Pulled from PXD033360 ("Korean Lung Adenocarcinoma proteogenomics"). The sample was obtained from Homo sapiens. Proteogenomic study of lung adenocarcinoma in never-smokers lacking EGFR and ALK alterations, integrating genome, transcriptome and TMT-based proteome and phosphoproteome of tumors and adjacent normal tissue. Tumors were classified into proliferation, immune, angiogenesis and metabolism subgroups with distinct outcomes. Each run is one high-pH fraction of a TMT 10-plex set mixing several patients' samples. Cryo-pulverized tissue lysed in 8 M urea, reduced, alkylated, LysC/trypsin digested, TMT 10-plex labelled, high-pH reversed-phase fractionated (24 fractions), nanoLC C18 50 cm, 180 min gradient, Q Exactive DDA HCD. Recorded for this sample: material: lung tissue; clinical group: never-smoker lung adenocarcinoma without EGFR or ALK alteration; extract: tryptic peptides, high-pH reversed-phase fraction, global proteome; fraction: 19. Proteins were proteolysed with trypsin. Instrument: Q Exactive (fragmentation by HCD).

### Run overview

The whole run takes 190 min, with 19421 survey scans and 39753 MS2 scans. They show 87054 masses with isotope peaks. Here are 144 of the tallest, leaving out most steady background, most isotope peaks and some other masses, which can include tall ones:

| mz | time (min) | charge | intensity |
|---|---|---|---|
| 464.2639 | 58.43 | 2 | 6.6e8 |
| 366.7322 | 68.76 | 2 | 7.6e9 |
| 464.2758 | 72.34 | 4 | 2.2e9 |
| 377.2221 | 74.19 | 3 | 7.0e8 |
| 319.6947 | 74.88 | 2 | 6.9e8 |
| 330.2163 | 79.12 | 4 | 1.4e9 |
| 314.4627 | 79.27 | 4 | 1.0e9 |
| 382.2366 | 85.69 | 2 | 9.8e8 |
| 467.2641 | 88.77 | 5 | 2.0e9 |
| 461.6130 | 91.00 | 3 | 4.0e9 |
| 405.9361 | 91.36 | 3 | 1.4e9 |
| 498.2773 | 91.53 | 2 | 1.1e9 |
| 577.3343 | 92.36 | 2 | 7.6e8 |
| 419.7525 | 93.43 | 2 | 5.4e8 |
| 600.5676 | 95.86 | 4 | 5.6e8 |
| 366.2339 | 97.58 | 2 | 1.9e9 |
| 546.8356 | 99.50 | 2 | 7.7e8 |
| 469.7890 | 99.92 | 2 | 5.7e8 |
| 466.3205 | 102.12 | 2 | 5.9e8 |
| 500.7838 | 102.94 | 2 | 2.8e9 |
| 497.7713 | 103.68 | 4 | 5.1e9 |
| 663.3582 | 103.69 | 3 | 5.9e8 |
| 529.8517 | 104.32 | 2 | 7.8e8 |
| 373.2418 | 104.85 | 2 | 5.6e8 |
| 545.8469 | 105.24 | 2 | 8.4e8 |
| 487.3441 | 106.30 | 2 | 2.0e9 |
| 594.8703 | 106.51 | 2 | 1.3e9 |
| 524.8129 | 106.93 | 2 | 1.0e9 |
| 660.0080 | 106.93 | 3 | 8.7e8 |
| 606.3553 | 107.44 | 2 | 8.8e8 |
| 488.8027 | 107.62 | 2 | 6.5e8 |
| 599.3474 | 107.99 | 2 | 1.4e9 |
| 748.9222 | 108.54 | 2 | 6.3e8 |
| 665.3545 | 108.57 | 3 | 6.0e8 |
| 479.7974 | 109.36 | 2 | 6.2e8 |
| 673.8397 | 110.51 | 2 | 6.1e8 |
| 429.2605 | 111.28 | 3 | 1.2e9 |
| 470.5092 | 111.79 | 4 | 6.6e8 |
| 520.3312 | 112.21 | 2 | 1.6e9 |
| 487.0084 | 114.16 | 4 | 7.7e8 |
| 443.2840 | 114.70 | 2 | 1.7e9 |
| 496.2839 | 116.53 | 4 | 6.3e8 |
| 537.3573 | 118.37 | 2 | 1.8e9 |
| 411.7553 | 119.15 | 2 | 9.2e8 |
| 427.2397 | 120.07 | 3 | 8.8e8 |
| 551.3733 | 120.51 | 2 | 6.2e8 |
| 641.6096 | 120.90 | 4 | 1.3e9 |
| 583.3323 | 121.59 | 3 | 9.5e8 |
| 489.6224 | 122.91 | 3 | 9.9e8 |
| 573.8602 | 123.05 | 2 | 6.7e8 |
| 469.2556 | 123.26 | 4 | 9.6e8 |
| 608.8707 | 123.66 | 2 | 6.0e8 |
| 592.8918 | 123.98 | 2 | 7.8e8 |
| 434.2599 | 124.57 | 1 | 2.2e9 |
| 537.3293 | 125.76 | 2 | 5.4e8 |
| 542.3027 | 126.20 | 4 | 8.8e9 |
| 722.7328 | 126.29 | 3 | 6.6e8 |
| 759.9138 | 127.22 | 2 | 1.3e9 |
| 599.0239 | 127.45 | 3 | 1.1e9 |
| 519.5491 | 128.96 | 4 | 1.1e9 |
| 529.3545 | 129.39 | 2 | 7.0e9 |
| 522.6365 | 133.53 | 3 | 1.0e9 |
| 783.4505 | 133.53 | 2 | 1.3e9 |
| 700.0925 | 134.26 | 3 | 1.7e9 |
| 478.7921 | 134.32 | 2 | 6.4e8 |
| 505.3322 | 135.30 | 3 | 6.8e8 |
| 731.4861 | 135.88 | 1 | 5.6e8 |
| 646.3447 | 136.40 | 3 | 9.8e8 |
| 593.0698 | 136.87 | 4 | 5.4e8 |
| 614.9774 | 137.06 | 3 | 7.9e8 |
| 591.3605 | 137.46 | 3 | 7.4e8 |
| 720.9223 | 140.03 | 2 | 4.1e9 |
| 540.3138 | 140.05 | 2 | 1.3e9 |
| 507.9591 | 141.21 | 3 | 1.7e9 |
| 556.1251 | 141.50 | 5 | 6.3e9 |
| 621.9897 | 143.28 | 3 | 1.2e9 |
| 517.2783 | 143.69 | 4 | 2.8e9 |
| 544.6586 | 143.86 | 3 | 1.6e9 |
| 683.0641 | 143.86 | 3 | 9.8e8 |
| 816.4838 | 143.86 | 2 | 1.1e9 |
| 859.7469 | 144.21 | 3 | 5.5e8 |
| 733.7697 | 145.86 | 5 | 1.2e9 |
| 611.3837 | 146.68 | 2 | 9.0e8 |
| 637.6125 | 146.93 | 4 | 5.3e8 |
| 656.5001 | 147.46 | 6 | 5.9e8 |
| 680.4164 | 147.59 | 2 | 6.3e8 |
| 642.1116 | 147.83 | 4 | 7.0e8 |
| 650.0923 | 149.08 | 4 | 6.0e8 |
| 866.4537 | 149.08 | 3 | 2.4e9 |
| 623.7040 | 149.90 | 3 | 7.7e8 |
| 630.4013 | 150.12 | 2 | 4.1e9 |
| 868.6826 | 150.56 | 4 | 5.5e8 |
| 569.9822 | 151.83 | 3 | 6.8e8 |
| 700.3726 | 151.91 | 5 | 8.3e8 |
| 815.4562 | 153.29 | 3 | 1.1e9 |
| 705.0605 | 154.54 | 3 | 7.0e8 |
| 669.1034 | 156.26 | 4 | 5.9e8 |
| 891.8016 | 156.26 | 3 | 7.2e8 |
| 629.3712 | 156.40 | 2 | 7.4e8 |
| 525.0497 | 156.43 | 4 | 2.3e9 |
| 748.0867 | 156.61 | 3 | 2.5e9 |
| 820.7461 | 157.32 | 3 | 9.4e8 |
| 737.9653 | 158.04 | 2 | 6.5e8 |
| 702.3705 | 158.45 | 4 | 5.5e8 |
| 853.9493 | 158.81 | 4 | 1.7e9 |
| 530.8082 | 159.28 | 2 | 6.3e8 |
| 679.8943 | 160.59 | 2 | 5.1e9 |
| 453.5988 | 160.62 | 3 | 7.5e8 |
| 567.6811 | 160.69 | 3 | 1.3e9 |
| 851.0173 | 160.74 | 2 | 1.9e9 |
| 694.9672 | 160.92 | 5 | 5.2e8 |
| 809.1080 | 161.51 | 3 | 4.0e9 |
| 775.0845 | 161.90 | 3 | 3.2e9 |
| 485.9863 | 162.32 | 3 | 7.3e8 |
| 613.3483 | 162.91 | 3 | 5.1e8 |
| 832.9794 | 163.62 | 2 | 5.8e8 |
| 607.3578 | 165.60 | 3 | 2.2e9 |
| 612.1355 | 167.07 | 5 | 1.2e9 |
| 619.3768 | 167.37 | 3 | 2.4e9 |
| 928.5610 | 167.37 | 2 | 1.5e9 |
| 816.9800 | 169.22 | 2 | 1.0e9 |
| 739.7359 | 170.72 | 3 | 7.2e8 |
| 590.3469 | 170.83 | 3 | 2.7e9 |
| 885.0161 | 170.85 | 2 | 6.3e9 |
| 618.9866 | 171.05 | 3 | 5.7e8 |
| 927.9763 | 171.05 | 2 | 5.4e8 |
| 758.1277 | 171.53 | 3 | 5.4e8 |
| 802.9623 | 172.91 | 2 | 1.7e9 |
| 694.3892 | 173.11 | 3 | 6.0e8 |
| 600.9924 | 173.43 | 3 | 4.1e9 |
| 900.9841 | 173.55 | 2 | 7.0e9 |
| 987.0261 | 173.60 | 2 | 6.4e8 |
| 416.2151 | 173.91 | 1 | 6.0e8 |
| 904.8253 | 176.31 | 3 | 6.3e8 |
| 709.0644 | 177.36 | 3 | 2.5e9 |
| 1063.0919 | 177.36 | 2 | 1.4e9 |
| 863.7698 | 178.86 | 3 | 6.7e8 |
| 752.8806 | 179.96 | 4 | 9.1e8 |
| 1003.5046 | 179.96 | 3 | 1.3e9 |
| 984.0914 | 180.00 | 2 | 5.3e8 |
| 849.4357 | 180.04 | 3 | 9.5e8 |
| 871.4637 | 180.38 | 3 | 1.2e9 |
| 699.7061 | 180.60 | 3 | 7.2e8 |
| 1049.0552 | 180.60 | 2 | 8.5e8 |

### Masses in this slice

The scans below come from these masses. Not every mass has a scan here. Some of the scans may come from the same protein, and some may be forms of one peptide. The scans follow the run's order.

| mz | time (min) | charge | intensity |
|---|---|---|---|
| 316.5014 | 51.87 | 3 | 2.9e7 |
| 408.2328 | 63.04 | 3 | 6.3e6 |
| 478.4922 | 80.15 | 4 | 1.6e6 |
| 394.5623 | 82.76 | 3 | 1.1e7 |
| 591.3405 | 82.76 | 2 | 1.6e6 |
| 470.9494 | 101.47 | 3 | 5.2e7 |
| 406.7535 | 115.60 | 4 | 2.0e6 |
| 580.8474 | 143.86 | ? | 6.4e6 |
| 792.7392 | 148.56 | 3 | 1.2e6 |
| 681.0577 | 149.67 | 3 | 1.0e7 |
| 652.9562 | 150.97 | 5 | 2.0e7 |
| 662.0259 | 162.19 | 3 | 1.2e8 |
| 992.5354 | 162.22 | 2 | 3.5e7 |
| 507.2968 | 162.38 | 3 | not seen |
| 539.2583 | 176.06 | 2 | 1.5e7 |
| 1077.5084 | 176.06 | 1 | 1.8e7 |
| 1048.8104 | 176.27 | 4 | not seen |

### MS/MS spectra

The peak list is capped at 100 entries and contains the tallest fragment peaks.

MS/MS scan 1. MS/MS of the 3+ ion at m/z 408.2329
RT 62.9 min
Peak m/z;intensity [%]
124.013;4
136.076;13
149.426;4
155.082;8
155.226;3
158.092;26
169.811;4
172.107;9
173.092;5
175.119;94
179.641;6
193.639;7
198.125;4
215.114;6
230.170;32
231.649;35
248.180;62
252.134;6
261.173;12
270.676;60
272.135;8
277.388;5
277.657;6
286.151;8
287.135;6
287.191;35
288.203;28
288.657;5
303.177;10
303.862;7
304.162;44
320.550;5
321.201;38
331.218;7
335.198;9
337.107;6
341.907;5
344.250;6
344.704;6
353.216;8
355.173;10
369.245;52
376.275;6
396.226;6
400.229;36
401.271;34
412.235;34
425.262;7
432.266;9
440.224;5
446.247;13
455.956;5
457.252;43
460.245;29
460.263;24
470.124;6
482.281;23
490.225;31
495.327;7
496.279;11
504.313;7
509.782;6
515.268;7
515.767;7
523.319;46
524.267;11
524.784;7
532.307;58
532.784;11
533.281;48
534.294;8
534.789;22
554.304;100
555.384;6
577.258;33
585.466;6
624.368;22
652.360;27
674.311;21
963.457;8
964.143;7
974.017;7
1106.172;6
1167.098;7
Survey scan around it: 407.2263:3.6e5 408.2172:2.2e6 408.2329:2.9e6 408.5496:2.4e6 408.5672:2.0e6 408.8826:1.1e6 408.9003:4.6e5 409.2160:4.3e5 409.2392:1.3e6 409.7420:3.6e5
Candidate: (tmt)-GPREPGPAGR
ID confidence: high, 99%
From: Epiplakin (EPPK1, P58107)
Explained peaks:
158.092  y1-NH3
175.119  y1
215.114  y2-NH3
230.170  tag ion
252.134  int PGP
270.676  b3++
277.657  y6++
286.151  y3-NH3
287.191  b1
303.177  y3
335.198  b4++
400.229  y4
412.235  b6++
440.224  y5-NH3
457.252  y5
460.245  y9-NH3++
496.279  b8++
523.319  b3-NH3
554.304  y6
652.360  b4-NH3

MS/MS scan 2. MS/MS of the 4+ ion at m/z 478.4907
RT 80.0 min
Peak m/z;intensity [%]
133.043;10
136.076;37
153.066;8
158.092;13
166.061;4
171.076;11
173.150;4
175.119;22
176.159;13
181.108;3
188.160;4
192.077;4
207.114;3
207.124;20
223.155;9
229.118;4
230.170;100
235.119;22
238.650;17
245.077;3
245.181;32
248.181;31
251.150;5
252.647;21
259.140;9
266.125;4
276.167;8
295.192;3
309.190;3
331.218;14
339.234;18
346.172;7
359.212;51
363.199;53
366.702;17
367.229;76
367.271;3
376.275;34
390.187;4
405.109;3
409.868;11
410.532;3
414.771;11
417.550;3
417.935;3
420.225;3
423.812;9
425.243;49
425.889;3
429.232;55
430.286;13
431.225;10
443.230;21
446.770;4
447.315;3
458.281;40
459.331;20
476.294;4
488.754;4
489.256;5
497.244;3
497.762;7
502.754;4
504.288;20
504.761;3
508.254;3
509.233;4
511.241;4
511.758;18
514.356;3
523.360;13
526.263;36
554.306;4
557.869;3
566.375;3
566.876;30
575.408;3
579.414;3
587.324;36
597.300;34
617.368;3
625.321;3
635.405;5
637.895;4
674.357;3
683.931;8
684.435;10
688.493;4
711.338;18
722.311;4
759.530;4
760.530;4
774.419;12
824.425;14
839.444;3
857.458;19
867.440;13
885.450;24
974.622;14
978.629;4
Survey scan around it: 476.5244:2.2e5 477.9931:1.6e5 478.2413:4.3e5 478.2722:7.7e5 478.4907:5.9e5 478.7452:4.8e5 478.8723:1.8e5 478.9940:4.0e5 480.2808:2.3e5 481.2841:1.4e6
Candidate: (tmt)-EVESM(ox)GAHLNAYSTR selected as M+1
ID confidence: fairly high, 90%
From: Cytochrome b-c1 complex subunit 1, mitochondrial (UQCRC1, P31930)
Explained peaks:
136.076  Imm-Y
158.092  y1-NH3
175.119  y1
230.170  tag ion
259.140  y2-NH3
266.125  int GAH
276.167  y2
331.218  a1
346.172  y3-NH3
359.212  b1
363.199  y3
430.286  a2
458.281  b2
508.254  y4-H2O
509.233  y4-NH3
526.263  y4
587.324  b3
597.300  y5
674.357  b4
711.338  y6
824.425  y7
885.450  b7-CH4SO

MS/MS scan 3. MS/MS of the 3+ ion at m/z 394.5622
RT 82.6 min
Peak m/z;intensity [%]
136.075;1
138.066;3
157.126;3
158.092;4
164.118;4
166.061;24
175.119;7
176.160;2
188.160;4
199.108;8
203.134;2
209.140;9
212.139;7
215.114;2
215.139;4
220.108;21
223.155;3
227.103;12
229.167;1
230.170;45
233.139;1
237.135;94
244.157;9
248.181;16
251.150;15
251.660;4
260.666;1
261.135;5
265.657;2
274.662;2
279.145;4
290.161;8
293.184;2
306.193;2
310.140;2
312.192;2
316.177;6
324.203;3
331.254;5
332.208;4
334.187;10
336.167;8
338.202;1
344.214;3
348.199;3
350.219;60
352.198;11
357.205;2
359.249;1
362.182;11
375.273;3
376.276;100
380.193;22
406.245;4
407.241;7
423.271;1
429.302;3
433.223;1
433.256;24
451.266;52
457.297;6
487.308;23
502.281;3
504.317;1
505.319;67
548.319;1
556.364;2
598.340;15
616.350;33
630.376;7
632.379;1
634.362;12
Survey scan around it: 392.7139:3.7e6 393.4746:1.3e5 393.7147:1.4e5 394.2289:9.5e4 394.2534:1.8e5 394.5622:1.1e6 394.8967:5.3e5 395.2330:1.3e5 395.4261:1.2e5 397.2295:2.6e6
Candidate: VHLTPEEK(tmt)
ID confidence: high, 99%
From: Hemoglobin subunit beta (HBB, P68871) (or a close relative)
Explained peaks:
199.108  int TP
209.140  a2
215.139  int LT
223.155  int HL-CO
227.103  int PE
230.170  tag ion
237.135  b2
244.157  y2-H2O++
251.150  int HL
265.657  b5-H2O++
274.662  b5++
312.192  int LTP
332.208  b3-H2O
334.187  int HLT-H2O
350.219  b3
352.198  int HLT
357.205  y4-H2O++
359.249  y1-NH3
376.276  y1
423.271  a4
433.256  b4-H2O
451.266  b4
487.308  y2-H2O
505.319  y2
548.319  b5
616.350  y3-H2O
634.362  y3

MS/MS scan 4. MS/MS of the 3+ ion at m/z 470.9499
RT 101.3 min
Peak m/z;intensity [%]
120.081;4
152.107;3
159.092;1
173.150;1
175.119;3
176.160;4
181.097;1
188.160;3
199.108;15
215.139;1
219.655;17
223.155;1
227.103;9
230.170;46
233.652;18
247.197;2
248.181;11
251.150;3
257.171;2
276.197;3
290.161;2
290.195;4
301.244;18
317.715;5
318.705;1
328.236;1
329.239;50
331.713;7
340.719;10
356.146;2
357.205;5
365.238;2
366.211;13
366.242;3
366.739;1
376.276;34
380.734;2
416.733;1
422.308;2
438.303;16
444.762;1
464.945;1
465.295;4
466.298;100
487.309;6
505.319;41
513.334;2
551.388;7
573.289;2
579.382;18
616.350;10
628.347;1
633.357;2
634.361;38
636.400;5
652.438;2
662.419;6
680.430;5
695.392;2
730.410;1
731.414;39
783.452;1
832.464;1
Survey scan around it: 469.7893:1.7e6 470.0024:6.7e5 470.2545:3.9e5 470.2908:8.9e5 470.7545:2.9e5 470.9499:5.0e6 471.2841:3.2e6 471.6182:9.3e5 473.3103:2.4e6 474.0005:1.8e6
Relative to scan 3, this peptide measures about 229.16 Da heavier. Shared peaks include that scan's y1, y2 and y3. Moved by the same mass: scan 3's b2 to 466.298, b3 to 579.382, b4 to 680.430.
Candidate: (tmt)-VHLTPEEK(tmt)
ID confidence: high, 99%
From: Hemoglobin subunit beta (HBB, P68871) (or a close relative)
Explained peaks:
181.097  int TP-H2O
199.108  int TP
215.139  int LT
223.155  int HL-CO
227.103  int PE
230.170  tag ion
233.652  b2++
251.150  int HL
290.195  b3++
301.244  a1
329.239  b1
331.713  b4-H2O++
340.719  b4++
356.146  int PEE
357.205  y4-H2O++
366.211  y4++
376.276  y1
416.733  y5++
438.303  a2
444.762  b6-H2O++
464.945  precursor-H2O+++
466.298  b2
487.309  y2-H2O
505.319  y2
551.388  a3
579.382  b3
616.350  y3-H2O
634.361  y3
652.438  a4
662.419  b4-H2O
680.430  b4
731.414  y4
832.464  y5

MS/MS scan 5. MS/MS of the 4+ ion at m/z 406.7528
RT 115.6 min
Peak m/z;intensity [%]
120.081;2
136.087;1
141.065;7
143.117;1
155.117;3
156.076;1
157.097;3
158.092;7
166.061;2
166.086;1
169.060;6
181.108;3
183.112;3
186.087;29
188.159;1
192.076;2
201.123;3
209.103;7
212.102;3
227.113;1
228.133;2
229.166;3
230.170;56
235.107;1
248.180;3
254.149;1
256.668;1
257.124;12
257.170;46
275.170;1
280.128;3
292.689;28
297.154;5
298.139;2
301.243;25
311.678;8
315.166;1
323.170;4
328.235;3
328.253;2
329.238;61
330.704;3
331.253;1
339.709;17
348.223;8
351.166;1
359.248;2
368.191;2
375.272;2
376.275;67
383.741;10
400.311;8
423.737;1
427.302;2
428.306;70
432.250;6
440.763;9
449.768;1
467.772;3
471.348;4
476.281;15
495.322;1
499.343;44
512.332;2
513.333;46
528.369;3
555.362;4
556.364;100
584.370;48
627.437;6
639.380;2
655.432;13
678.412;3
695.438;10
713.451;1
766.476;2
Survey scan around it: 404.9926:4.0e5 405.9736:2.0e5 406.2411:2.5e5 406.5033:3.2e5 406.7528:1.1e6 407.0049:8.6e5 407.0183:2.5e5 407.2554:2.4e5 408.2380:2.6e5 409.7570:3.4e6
Candidate: no confident match

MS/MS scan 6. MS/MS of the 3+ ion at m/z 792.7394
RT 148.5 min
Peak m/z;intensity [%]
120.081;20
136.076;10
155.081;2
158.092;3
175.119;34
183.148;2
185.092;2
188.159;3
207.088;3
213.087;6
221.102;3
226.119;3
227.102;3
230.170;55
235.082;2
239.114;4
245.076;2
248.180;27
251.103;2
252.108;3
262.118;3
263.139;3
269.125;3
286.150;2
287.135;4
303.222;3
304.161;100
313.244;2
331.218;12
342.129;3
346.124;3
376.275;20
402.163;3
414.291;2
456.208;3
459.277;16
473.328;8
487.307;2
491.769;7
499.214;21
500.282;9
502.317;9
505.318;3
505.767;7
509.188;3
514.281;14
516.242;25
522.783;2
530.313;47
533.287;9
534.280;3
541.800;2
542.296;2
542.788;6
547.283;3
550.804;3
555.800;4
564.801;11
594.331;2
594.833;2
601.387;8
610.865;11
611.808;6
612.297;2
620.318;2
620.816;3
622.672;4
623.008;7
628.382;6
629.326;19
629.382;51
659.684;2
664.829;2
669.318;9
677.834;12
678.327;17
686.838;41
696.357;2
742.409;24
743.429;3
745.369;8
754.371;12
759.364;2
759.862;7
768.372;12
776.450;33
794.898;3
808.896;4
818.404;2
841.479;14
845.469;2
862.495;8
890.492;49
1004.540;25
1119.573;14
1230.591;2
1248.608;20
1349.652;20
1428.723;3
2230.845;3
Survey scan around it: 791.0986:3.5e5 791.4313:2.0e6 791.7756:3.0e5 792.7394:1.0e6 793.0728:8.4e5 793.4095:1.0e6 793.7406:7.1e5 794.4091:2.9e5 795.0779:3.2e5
Candidate: (tmt)-TQAVFNHTEDYVLLPDER
ID confidence: high, 99%
From: Cleavage stimulation factor subunit 1 (CSTF1, Q05048)
Explained peaks:
120.081  Imm-F
136.076  Imm-Y
158.092  y1-NH3
175.119  y1
185.092  int PD-CO
213.087  int PD
221.102  int HT-H2O
230.170  tag ion
239.114  int HT
245.076  int ED
252.108  int NH
262.118  int FN
263.139  int YV
286.150  y2-H2O
287.135  y2-NH3
303.222  a1
304.161  y2
331.218  b1
342.129  int PDE
346.124  int TED
402.163  y3-NH3
459.277  b2
499.214  y4-NH3
502.317  a3
505.767  b7-NH3++
509.188  int TEDY
514.281  b7++
516.242  y4
530.313  b3
555.800  b8-H2O++
564.801  b8++
601.387  a4
612.297  y5-NH3
620.318  b9-H2O++
620.816  b9-NH3++
629.326  y5
629.382  b4
677.834  b10-H2O++
678.327  b10-NH3++
686.838  b10++
742.409  y6
759.364  b11-H2O++
759.862  b11-NH3++
768.372  b11++
776.450  b5
808.896  b12-H2O++
841.479  y7
862.495  a6
890.492  b6
1004.540  y8
1119.573  y9
1230.591  y10-H2O
1248.608  y10
1349.652  y11

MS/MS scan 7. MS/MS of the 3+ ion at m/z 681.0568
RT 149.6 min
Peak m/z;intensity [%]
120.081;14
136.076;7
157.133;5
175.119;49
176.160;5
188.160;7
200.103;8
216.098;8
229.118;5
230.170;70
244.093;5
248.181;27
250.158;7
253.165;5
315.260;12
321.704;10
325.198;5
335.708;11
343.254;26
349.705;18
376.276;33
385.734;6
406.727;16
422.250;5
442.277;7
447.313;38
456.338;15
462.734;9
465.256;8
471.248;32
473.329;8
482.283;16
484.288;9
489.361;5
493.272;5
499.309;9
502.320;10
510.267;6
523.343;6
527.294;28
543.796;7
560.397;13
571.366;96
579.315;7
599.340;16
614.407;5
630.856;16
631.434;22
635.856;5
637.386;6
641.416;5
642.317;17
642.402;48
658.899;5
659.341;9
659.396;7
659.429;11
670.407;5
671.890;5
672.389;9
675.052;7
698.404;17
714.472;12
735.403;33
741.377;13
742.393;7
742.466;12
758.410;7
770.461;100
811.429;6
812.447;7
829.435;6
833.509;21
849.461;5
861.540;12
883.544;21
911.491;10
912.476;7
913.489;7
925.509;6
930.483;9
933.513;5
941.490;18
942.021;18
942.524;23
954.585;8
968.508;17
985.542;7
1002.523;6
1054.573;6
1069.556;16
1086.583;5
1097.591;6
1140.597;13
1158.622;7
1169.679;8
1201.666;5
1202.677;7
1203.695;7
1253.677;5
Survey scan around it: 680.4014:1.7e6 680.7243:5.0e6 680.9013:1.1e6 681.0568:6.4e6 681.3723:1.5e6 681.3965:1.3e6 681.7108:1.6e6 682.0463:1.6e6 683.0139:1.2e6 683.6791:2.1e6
Candidate: (tmt)-LLDAQLATGGLVC(cam)PARR selected as M+1
ID confidence: high, 99%
From: Epiplakin (EPPK1, P58107)
Explained peaks:
175.119  y1
200.103  int AQ
216.098  int TGG
229.118  int LD
230.170  tag ion
250.158  y4++
315.260  a1
325.198  int PAR
343.254  b1
456.338  b2
482.283  y4-NH3
493.272  y9++
499.309  y4
543.796  y10++
571.366  b3
579.315  y11++
614.407  a4
635.856  y12++
642.317  y5-NH3
642.402  b4
659.341  y5
675.052  precursor-NH3+++
735.403  y14++
741.377  y6-NH3
742.466  a5
758.410  y6
770.461  b5
849.461  y16++
883.544  b6
911.491  y8-NH3
954.585  b7
968.508  y9-NH3
985.542  y9
1069.556  y10-NH3
1086.583  y10
1140.597  y11-NH3
1169.679  b10
1253.677  y12-NH3

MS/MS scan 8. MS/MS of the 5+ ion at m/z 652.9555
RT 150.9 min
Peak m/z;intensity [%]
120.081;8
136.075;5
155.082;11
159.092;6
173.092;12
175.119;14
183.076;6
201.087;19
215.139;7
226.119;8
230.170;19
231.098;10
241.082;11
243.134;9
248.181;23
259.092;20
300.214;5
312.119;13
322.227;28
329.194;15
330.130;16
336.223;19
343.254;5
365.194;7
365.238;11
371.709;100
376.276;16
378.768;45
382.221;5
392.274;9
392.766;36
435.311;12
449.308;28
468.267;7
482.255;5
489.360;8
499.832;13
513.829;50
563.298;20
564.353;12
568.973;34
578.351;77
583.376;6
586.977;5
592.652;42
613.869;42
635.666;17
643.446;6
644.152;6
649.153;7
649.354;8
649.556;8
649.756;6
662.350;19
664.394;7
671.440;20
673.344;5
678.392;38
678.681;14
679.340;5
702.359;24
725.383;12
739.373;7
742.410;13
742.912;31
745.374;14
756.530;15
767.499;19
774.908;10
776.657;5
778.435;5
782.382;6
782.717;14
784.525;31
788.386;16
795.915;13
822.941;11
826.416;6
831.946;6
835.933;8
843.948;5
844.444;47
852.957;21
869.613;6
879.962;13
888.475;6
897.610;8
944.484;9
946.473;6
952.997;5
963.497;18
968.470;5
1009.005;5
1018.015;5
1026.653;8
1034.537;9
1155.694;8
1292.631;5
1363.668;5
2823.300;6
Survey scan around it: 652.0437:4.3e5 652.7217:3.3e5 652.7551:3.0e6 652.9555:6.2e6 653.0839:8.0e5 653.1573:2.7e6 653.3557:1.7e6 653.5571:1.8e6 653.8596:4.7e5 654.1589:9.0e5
Candidate: (tmt)-RLTAIIEEAEEAPGARPQLQDAWRGPR selected as M+1
ID confidence: high, 99%
From: Epiplakin (EPPK1, P58107)
Explained peaks:
155.082  int PG
159.092  Imm-W
173.092  int TA
175.119  y1
183.076  int EA-H2O
201.087  int EA
215.139  int LT
226.119  int PQ
230.170  tag ion
231.098  int EE-CO
241.082  int EE-H2O
243.134  int IE
259.092  int EE
312.119  int EEA-H2O
329.194  y3
330.130  int EEA
336.223  b4++
371.709  y6++
382.221  int RPQ
392.766  b5++
449.308  b6++
468.267  y4-NH3
513.829  b7++
568.973  y15+++
578.351  b8++
583.376  b3-NH3
592.652  y16+++
613.869  b9++
635.666  y17+++
643.446  a4
649.153  precursor-H2O^5
649.354  precursor-NH3^5
649.556  precursor-NH3^5 M+1
649.756  precursor-NH3^5 M+2
662.350  y11++
671.440  b4
678.392  b10++
678.681  y18+++
702.359  y19+++
725.383  y6-NH3
742.410  y6
742.912  b11++
745.374  y20+++
756.530  a5
767.499  b5-NH3
778.435  b12++
784.525  b5
788.386  y21+++
795.915  y14-NH3++
843.948  y15-H2O++
844.444  y15-NH3++
852.957  y15++
869.613  a6
879.962  y16-NH3++
888.475  y16++
897.610  b6
944.484  y17-NH3++
952.997  y17++
968.470  y8-NH3
1009.005  y18-NH3++
1026.653  b7
1155.694  b8

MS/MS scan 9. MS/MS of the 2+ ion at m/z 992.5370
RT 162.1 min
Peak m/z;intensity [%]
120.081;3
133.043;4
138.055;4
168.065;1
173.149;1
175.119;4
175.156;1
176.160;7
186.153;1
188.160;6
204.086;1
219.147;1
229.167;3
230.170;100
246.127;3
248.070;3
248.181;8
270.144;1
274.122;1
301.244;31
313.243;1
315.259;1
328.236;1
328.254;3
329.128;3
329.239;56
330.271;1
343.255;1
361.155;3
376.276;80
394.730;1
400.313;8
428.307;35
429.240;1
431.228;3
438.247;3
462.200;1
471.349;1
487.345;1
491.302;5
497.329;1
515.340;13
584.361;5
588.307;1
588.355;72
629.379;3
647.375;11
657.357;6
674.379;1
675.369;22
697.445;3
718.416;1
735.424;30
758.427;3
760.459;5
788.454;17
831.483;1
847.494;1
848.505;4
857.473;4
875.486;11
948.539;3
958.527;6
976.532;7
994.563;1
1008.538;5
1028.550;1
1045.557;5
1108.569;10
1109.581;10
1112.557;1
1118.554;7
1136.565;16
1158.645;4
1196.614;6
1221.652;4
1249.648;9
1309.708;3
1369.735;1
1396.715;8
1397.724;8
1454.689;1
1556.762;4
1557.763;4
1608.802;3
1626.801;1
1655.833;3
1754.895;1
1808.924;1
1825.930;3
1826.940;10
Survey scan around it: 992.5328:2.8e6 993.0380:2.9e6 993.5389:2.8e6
Candidate: (tmt)-VVSC(cam)LSTC(cam)IFPDK(tmt)
ID confidence: high, 99%
From: GDP-L-fucose synthase (GFUS, Q13630)
Explained peaks:
120.081  Imm-F
133.043  Imm-C(cam)
230.170  tag ion
246.127  int C(cam)L-CO
248.070  int SC(cam)
274.122  int C(cam)L
301.244  a1
329.239  b1
361.155  int SC(cam)L
376.276  y1
400.313  a2
428.307  b2
462.200  int C(cam)LST
487.345  a3
491.302  y2
497.329  b3-H2O
515.340  b3
588.355  y3
647.375  a4
657.357  b4-H2O
675.369  b4
735.424  y4
760.459  a5
788.454  b5
831.483  y5-NH3
847.494  a6
848.505  y5
857.473  b6-H2O
875.486  b6
948.539  a7
958.527  b7-H2O
976.532  b7
1008.538  y6
1108.569  a8
1109.581  y7
1118.554  b8-H2O
1136.565  b8
1196.614  y8
1221.652  a9
1249.648  b9
1309.708  y9
1396.715  b10
1397.724  b10 M+1
1556.762  y11
1557.763  y11 M+1
1608.802  b12
1655.833  y12

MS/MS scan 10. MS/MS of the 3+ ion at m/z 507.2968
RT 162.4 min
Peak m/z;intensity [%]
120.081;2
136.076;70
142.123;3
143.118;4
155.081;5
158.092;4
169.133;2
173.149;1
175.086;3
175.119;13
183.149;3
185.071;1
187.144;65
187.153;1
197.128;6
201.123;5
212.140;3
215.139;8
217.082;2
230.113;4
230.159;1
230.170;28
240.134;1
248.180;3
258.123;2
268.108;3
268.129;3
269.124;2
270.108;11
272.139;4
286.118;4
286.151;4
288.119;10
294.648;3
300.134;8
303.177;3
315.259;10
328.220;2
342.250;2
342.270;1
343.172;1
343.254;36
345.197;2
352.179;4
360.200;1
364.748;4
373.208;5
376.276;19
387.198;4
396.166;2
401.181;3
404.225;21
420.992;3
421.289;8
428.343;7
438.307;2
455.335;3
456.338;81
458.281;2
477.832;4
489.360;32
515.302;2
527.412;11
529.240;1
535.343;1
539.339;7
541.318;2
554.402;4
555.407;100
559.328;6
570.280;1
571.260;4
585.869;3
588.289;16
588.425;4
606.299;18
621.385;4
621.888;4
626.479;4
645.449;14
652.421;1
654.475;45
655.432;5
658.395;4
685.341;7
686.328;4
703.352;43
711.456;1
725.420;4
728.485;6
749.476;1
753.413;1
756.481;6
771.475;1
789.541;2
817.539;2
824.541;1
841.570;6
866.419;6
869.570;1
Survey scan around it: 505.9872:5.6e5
Candidate: (tmt)-LLVVYPW(ox)TQR
ID confidence: medium, 75%
From: Hemoglobin subunit beta (HBB, P68871) (or a close relative), if the peptide is right
Explained peaks:
136.076  Imm-Y
158.092  y1-NH3
175.119  y1
230.113  int TQ
230.170  tag ion
272.139  int PW(ox)-CO
286.151  y2-NH3
294.648  y4-H2O++
300.134  int PW(ox)
303.177  y2
315.259  a1
343.172  y5-H2O++
343.254  b1
352.179  y5++
387.198  y3-NH3
401.181  int PW(ox)T
404.225  y3
428.343  a2
456.338  b2
527.412  a3
529.240  int PW(ox)TQ
555.407  b3
588.289  y4-H2O
606.299  y4
626.479  a4
654.475  b4
685.341  y5-H2O
686.328  y5-NH3
703.352  y5
789.541  a5
817.539  b5
866.419  y6

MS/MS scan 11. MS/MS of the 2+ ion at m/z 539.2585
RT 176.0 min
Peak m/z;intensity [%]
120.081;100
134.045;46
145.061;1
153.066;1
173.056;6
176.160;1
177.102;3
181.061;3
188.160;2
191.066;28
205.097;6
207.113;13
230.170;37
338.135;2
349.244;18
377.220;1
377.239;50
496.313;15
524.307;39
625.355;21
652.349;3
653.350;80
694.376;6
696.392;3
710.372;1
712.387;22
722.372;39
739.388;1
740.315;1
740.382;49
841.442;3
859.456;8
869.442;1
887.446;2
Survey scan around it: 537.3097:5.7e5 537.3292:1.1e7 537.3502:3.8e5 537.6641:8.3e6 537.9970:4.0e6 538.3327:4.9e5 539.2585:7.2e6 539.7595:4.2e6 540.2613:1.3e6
Candidate: (tmt)-FFESFGD
ID confidence: high, 99%
From: Hemoglobin subunit beta (HBB, P68871) (or a close relative)
Explained peaks:
120.081  Imm-F
134.045  y1
173.056  y2-H2O
177.102  int FG-CO
191.066  y2
205.097  int FG
230.170  tag ion
338.135  y3
349.244  a1
377.239  b1
496.313  a2
524.307  b2
625.355  a3
653.350  b3
712.387  a4
722.372  b4-H2O
740.382  b4
859.456  a5
869.442  b5-H2O
887.446  b5

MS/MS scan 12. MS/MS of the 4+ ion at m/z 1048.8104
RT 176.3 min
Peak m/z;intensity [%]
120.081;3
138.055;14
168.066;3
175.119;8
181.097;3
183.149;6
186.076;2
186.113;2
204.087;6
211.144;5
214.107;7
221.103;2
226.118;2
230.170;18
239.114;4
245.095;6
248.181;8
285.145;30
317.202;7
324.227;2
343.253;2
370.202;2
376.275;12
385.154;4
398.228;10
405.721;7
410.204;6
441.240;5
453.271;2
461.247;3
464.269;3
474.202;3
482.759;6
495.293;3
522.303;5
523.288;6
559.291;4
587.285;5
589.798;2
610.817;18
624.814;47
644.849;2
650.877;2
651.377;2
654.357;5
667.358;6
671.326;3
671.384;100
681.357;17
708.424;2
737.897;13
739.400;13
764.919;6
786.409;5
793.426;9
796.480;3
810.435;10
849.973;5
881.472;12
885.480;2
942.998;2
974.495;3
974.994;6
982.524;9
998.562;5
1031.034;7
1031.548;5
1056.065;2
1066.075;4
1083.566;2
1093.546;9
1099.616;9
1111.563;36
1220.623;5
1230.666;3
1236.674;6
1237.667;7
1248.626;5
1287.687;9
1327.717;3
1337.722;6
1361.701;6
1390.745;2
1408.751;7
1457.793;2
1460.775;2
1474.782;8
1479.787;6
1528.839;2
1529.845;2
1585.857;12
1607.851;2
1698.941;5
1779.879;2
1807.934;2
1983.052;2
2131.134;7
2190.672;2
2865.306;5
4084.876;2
Candidate: (tmt)-SFFQAATEHLLPM(ox)GTALPLLEAQAATHTLVDPITGQR selected as M+1
ID confidence: fairly high, 85%
Alternatives: (tmt)-SFFQAATEHLLP(ox)MGTALPLLEAQAATHTLVDPITGQR selected as M+1 (very low, 15%)
From: Epiplakin (EPPK1, P58107)
Explained peaks, assuming the first:
120.081  Imm-F
175.119  y1
183.149  int LP-CO
211.144  int LP
221.103  int TH-H2O
230.170  tag ion
239.114  int TH
245.095  int PM(ox)
317.202  b1
324.227  int LLP
453.271  int PLLE
461.247  y4
464.269  b2
474.202  int PM(ox)GTA
587.285  int PM(ox)GTAL
624.814  b9++
654.357  y6-NH3
671.384  y6
681.357  b10++
737.897  b11++
739.400  b4
786.409  y7
810.435  b5
881.472  b6
885.480  y8
974.495  b16++
974.994  b16++ M+1
982.524  b7
998.562  y9
1031.034  b17++
1031.548  b27+++
1066.075  y20++
1083.566  a8
1093.546  b8-H2O
1099.616  y10
1111.563  b8
1220.623  a9
1236.674  y11
1237.667  y11 M+1
1248.626  b9
1337.722  y12
1361.701  b10
1390.745  y13-H2O
1408.751  y13
1474.782  b11
1479.787  y14
1607.851  y15
1807.934  y17
2131.134  y20

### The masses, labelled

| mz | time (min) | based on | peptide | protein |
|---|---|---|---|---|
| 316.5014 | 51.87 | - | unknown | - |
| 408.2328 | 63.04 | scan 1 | (tmt)-GPREPGPAGR | EPPK1 |
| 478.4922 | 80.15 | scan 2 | (tmt)-EVESM(ox)GAHLNAYSTR selected as M+1 | UQCRC1 |
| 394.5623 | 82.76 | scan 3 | VHLTPEEK(tmt) | HBB (or a close relative) |
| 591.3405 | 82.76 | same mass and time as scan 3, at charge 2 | VHLTPEEK(tmt) | HBB (or a close relative) |
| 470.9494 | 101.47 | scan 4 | (tmt)-VHLTPEEK(tmt) | HBB (or a close relative) |
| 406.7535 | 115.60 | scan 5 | unknown | - |
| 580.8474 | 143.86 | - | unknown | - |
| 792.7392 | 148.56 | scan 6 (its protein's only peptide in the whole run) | (tmt)-TQAVFNHTEDYVLLPDER | CSTF1 (rests on one peptide) |
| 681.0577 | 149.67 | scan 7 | (tmt)-LLDAQLATGGLVC(cam)PARR selected as M+1 | EPPK1 |
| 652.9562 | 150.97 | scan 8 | (tmt)-RLTAIIEEAEEAPGARPQLQDAWRGPR selected as M+1 | EPPK1 |
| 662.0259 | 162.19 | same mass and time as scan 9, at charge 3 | (tmt)-VVSC(cam)LSTC(cam)IFPDK(tmt) | GFUS |
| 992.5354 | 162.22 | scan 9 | (tmt)-VVSC(cam)LSTC(cam)IFPDK(tmt) | GFUS |
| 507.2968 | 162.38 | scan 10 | (tmt)-LLVVYPW(ox)TQR (uncertain) | HBB (or a close relative), if the peptide is right |
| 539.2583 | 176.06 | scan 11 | (tmt)-FFESFGD | HBB (or a close relative) |
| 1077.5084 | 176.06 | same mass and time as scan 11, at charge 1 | (tmt)-FFESFGD | HBB (or a close relative) |
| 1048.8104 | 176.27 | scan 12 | (tmt)-SFFQAATEHLLPM(ox)GTALPLLEAQAATHTLVDPITGQR selected as M+1 (site uncertain) | EPPK1 |

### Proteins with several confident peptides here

- Scans 1, 7, 8 and 12: 4 peptides of Epiplakin (EPPK1, P58107). These scans cover residues 300-336, 394-410 and 2570-2603 of its 5088 residues.
- Scans 3, 4 and 11: 2 peptides of Hemoglobin subunit beta (HBB, P68871). These scans cover residues 2-9 and 42-48 of its 147 residues. Each could also come from a close relative. Scan 10 may belong here too.